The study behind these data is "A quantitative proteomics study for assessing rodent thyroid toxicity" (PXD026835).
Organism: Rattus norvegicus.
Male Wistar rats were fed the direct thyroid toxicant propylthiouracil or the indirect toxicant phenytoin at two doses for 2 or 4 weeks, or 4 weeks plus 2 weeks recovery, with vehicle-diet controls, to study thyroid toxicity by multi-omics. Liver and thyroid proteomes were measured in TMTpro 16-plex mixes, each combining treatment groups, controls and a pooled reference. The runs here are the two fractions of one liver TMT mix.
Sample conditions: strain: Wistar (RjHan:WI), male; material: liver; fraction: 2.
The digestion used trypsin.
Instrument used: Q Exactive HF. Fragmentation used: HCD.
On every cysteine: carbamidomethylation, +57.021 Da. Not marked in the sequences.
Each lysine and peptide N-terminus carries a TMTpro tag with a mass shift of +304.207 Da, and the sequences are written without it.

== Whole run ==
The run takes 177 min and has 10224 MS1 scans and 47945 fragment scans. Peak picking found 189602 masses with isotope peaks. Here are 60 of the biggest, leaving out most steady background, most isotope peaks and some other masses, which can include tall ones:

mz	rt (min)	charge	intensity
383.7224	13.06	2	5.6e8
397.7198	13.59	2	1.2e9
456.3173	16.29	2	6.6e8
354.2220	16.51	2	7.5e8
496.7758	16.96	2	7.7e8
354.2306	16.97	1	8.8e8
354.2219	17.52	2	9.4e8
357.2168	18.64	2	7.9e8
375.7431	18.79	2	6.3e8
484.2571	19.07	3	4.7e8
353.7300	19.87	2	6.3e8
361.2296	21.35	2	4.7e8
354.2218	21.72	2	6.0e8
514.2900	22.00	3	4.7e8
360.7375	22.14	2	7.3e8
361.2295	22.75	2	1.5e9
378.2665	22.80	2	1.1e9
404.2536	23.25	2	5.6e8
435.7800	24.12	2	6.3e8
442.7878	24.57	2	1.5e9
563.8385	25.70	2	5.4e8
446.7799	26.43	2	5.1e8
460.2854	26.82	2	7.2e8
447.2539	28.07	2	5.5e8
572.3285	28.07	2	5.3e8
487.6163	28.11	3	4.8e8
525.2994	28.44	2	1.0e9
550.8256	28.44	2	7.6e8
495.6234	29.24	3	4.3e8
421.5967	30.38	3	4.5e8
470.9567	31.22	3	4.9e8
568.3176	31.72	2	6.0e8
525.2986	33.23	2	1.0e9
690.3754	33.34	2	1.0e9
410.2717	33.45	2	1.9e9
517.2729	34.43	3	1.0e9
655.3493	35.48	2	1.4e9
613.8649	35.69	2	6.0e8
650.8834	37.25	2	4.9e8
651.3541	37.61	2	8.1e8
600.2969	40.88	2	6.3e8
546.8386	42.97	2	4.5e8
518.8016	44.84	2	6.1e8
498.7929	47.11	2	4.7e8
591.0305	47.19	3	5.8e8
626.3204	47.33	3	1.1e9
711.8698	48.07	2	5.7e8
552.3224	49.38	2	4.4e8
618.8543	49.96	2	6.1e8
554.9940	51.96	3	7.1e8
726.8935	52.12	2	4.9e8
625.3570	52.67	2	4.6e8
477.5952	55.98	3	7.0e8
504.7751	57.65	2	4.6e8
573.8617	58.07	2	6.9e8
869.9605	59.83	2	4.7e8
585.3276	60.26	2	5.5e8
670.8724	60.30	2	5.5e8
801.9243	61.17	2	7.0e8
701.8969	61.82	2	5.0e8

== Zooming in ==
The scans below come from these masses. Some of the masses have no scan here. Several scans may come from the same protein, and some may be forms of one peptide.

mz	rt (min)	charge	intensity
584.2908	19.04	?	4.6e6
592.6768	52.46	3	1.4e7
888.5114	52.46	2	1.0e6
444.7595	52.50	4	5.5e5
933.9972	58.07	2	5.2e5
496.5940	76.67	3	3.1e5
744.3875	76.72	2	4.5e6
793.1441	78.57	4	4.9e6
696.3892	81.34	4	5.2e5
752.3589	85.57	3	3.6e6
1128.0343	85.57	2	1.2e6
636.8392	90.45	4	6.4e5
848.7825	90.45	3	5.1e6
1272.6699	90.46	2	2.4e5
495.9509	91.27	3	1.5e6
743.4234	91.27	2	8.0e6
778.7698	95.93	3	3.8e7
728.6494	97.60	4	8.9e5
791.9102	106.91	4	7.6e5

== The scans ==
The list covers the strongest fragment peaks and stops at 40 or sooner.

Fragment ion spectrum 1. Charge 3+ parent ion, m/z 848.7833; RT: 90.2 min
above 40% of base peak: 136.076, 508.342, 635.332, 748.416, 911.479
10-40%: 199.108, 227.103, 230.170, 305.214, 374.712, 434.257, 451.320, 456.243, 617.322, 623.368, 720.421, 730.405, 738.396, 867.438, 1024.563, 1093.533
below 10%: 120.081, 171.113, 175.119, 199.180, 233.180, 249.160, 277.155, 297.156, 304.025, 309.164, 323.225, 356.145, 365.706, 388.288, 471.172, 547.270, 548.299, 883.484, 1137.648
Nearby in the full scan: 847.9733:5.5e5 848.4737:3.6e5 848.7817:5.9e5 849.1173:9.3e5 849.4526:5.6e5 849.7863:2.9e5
Ranking:
- ENSIYLIGGSIPEEDDGK | 99%
Marked peaks:
136.076,immonium Y
171.113,int(IG)
199.108,int(PE-CO)
227.103,int(PE)
249.160,int(IY-CO)
277.155,int(IY)
305.214,intact tag
356.145,int(PEE)
434.257,b1
451.320,y1
471.172,int(PEED)
508.342,y2
547.270,y7²⁺
548.299,b2
617.322,b3-H2O
623.368,y3
635.332,b3
720.421,a4
730.405,b4-H2O
738.396,y4
748.416,b4
867.438,y5
883.484,a5
911.479,b5
1024.563,b6
1093.533,y7
1137.648,b7

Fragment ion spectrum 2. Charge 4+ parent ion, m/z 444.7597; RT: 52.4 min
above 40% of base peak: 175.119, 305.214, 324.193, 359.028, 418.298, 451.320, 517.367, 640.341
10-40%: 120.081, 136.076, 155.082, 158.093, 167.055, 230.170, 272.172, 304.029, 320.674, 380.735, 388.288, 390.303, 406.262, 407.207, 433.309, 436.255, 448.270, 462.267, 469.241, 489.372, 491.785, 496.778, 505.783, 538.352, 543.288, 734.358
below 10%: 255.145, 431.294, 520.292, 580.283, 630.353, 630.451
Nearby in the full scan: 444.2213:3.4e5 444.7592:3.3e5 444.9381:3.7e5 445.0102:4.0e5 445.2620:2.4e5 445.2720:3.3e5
Ranking:
- RADLYSVESK | 99%
Marked peaks:
136.076,immonium Y
305.214,intact tag
324.193,b3²⁺
380.735,b4²⁺
433.309,y1-H2O
451.320,y1
462.267,b5²⁺
496.778,b6-H2O²⁺
505.783,b6²⁺
538.352,y2
630.353,b3-NH3

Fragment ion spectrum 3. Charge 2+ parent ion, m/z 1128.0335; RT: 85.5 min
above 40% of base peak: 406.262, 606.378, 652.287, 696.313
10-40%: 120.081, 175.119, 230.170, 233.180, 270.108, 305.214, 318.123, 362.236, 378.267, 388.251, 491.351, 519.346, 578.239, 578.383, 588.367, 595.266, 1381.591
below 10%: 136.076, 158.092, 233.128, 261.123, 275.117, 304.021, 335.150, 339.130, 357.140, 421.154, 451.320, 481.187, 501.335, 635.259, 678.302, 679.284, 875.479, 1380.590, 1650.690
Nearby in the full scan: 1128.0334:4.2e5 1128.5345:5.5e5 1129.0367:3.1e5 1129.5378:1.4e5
Ranking:
- TLSPGDSFSTFDTPYCR | 99%
Marked peaks:
120.081,immonium F
136.076,immonium Y
158.092,y1-NH3
175.119,y1
233.128,int(PY-CO)
261.123,int(PY)
270.108,int(PGD)
305.214,intact tag
318.123,y2-NH3
335.150,y2
357.140,int(SPGD)
378.267,a1
406.262,b1
421.154,int(PYC)
481.187,y3-NH3
491.351,a2
501.335,b2-H2O
519.346,b2
578.239,y4-NH3
578.383,a3
588.367,b3-H2O
595.266,y4
606.378,b3
678.302,y5-H2O
679.284,y5-NH3
696.313,y5
875.479,b6
1380.590,y11
1381.591,y11 M+1

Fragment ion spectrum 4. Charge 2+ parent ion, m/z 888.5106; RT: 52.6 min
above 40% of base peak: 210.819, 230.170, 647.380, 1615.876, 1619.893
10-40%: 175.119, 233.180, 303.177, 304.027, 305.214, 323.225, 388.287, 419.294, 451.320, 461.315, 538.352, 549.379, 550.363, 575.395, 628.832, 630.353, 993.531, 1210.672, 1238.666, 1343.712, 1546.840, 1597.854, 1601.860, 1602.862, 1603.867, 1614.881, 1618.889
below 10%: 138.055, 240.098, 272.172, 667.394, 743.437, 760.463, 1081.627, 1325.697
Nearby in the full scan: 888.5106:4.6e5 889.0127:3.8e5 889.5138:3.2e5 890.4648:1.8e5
Ranking:
- RADLYSVESK | 99%
Marked peaks:
305.214,intact tag
451.320,y1
461.315,b1
538.352,y2
630.353,b3-NH3
647.380,b3
667.394,y3
743.437,b4-NH3
760.463,b4
993.531,b6-NH3
1210.672,a8
1238.666,b8
1325.697,b9

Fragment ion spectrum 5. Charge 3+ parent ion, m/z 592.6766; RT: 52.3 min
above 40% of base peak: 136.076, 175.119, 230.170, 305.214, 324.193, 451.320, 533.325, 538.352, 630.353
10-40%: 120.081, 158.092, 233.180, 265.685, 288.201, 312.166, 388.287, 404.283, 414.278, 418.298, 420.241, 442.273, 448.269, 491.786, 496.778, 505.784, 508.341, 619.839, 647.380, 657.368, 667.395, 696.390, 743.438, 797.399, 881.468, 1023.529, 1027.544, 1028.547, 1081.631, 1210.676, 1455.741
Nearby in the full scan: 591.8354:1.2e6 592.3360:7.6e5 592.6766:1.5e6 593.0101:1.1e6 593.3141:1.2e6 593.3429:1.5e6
The same neutral mass as scan 4, in a different charge state and at about the same time. Shared peaks include that scan's b3, y1, y2 and y3.
Ranking:
- RADLYSVESK | 99%
Marked peaks:
136.076,immonium Y
305.214,intact tag
324.193,b3²⁺
451.320,y1
496.778,b6-H2O²⁺
505.784,b6²⁺
538.352,y2
619.839,b8²⁺
630.353,b3-NH3
647.380,b3
667.395,y3
743.438,b4-NH3

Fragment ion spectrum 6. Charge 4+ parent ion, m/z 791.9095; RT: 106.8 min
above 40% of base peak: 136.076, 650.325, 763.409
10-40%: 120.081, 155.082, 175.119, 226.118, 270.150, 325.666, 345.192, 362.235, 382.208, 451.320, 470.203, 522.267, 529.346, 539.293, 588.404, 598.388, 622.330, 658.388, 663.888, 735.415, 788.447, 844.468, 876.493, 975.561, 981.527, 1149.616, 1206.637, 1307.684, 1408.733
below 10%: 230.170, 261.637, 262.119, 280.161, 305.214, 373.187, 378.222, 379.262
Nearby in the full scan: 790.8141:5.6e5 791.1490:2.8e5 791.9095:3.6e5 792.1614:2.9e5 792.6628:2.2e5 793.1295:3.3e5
Ranking:
- GCQLLVYPGAFNMTTGPAHWELLQR with an M+1 precursor | 98%
Marked peaks:
120.081,immonium F
136.076,immonium Y
155.082,int(PG)
175.119,y1
226.118,int(PGA)
262.119,int(FN)
305.214,intact tag
362.235,b1
373.187,int(PGAF)
522.267,b2
529.346,y4
622.330,a3
650.325,b3
658.388,y5
735.415,a4
763.409,b4
844.468,y6
876.493,b5
975.561,b6
981.527,y7
1149.616,y9
1206.637,y10
1307.684,y11
1408.733,y12

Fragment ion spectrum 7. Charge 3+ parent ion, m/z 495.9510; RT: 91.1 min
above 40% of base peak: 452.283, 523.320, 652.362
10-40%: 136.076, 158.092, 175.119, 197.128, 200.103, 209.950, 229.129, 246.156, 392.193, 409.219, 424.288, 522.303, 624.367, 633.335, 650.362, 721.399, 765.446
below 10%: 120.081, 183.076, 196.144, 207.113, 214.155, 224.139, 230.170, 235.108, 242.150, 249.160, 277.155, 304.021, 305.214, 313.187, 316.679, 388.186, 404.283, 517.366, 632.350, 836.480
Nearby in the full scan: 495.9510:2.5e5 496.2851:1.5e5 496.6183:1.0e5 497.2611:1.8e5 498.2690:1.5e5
Ranking:
- FAELAQIYAR | 99%
Marked peaks:
120.081,immonium F
136.076,immonium Y
158.092,y1-NH3
175.119,y1
200.103,int(AQ)
207.113,int(YA-CO)
214.155,int(QI-CO)
229.129,y2-NH3
235.108,int(YA)
242.150,int(QI)
246.156,y2
249.160,int(IY-CO)
277.155,int(IY)
305.214,intact tag
313.187,int(LAQ)
392.193,y3-NH3
409.219,y3
424.288,a1
452.283,b1
522.303,y4
523.320,b2
624.367,a3
633.335,y5-NH3
650.362,y5
652.362,b3
721.399,y6
765.446,b4
836.480,b5

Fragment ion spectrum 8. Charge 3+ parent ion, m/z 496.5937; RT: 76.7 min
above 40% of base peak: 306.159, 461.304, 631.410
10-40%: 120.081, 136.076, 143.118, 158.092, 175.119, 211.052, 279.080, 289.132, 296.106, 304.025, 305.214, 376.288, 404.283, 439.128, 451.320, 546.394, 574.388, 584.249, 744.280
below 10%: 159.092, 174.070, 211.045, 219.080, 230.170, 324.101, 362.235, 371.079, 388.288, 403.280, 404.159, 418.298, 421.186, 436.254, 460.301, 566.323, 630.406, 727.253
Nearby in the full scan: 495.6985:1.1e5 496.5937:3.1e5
Ranking:
- VGLGICYDMR | 99%
Marked peaks:
136.076,immonium Y
158.092,y1-NH3
175.119,y1
289.132,y2-NH3
296.106,int(CY-CO)
305.214,intact tag
306.159,y2
324.101,int(CY)
376.288,a1
404.159,y3-NH3
404.283,b1
421.186,y3
439.128,int(CYD)
461.304,b2
546.394,a3
574.388,b3
584.249,y4
631.410,b4
727.253,y5-NH3
744.280,y5

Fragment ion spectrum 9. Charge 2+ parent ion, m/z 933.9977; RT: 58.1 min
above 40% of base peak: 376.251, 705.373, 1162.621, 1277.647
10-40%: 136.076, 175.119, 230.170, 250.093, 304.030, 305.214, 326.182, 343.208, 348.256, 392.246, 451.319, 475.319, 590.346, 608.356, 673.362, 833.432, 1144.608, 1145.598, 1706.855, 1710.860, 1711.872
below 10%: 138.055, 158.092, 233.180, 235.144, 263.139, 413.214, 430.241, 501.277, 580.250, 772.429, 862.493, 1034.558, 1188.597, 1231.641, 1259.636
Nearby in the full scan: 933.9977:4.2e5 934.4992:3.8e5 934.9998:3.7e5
Ranking:
- AVDN[Deamidated]QVYVATASPAR | 99%
Marked peaks:
136.076,immonium Y
158.092,y1-NH3
175.119,y1
235.144,int(VY-CO)
263.139,int(VY)
305.214,intact tag
326.182,y3-NH3
343.208,y3
348.256,a1
376.251,b1
413.214,y4-NH3
430.241,y4
475.319,b2
501.277,y5
590.346,b3
673.362,y7
705.373,b4
772.429,y8
833.432,b5
1034.558,y10
1144.608,y11-H2O
1145.598,y11-NH3
1162.621,y11
1259.636,y12-H2O
1277.647,y12

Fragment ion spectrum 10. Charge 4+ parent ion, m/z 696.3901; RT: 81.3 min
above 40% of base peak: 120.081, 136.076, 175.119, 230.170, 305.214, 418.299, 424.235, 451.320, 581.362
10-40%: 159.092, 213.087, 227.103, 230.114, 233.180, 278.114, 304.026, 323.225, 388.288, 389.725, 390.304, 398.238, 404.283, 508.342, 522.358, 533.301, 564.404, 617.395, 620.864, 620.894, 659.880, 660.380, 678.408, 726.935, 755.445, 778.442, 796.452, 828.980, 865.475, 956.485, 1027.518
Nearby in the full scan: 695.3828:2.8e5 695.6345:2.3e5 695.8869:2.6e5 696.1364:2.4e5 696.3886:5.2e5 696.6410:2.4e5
Ranking:
- LYNTCAVFGPDGNLLVKHR | 99%
Marked peaks:
120.081,immonium F
136.076,immonium Y
175.119,y1
213.087,int(PD)
278.114,int(YN)
305.214,intact tag
390.304,a1
398.238,int(GNLL)
418.299,b1
581.362,b2
620.894,y8²⁺
678.408,y9²⁺
726.935,y10²⁺
755.445,y11²⁺
778.442,b4-H2O
796.452,b4
828.980,y12²⁺
956.485,b5
1027.518,b6

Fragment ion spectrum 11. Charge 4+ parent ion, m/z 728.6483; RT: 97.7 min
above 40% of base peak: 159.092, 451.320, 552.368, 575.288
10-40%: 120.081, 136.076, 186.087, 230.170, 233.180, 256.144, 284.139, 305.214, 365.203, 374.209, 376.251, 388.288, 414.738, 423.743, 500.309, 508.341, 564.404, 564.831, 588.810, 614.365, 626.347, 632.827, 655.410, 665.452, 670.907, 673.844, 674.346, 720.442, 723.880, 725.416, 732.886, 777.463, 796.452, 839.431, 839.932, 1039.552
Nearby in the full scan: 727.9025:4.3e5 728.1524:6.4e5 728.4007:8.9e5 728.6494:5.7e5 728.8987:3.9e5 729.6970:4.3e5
Ranking:
- ASYVAWGHSTVVDPWGQ[Deamidated]VLTK with an M+1 precursor | 70%
- ASYVAWGHSTVVDPWGQVLTK with an M+2 precursor | 20%
Marked peaks, taking the likeliest candidate:
136.076,immonium Y
159.092,immonium W
256.144,int(PW-CO)
284.139,int(PW)
305.214,intact tag
376.251,b1
451.320,y1
552.368,y2
588.810,b8²⁺
626.347,b3
665.452,y3
673.844,b10-H2O²⁺
674.346,b10-H2O²⁺ M+1
725.416,b4
796.452,b5
839.431,b13²⁺
839.932,b13²⁺ M+1
1039.552,b7

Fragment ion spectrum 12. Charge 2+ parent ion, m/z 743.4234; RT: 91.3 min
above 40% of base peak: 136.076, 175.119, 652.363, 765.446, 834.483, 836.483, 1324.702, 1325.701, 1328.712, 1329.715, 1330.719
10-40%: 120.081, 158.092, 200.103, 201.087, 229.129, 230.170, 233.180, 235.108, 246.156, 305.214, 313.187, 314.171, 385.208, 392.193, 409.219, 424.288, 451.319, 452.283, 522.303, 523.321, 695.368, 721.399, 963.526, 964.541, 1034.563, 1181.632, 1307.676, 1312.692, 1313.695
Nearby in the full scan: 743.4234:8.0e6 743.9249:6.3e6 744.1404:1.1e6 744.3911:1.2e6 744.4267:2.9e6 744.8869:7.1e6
The same neutral mass as scan 7, at another charge and at about the same time. Shared peaks include that scan's b3, b4, b5, y1, y2, y3, y4 and y6.
Ranking:
- FAELAQIYAR | 99%
Marked peaks:
120.081,immonium F
136.076,immonium Y
158.092,y1-NH3
175.119,y1
200.103,int(AQ)
201.087,int(AE)
229.129,y2-NH3
235.108,int(YA)
246.156,y2
305.214,intact tag
313.187,int(LAQ)
314.171,int(AEL)
385.208,int(AELA)
392.193,y3-NH3
409.219,y3
424.288,a1
452.283,b1
522.303,y4
523.321,b2
652.363,b3
721.399,y6
765.446,b4
834.483,y7
836.483,b5
963.526,y8
964.541,b6
1034.563,y9

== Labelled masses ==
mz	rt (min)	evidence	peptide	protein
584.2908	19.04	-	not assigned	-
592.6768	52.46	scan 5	RADLYSVESK	Nit2
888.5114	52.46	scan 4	RADLYSVESK	Nit2
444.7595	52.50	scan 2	RADLYSVESK	Nit2
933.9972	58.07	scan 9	AVDN[Deamidated]QVYVATASPAR	Nit2
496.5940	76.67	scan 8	VGLGICYDMR	Nit2
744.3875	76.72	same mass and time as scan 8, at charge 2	VGLGICYDMR	Nit2
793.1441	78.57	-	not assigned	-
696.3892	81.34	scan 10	LYNTCAVFGPDGNLLVKHR	Nit2
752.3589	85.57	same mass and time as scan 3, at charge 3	TLSPGDSFSTFDTPYCR	Nit2
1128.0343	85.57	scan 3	TLSPGDSFSTFDTPYCR	Nit2
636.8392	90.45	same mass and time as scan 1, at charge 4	ENSIYLIGGSIPEEDDGK	Nit2
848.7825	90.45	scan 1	ENSIYLIGGSIPEEDDGK	Nit2
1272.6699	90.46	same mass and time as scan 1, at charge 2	ENSIYLIGGSIPEEDDGK	Nit2
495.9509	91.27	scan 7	FAELAQIYAR	Nit2
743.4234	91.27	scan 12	FAELAQIYAR	Nit2
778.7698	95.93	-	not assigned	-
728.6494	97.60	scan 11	ASYVAWGHSTVVDPWGQ[Deamidated]VLTK with an M+1 precursor (uncertain)	Nit2
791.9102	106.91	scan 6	GCQLLVYPGAFNMTTGPAHWELLQR with an M+1 precursor	Nit2

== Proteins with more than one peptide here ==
- Scans 1, 2, 3, 4, 5, 6, 7, 8, 9, 10, 11 and 12: 9 peptides of Omega-amidase NIT2 (Nit2, Q497B0). These scans cover residues 75-111, 131-167, 169-193, 196-210, 214-234 and 265-274 of its 276 residues.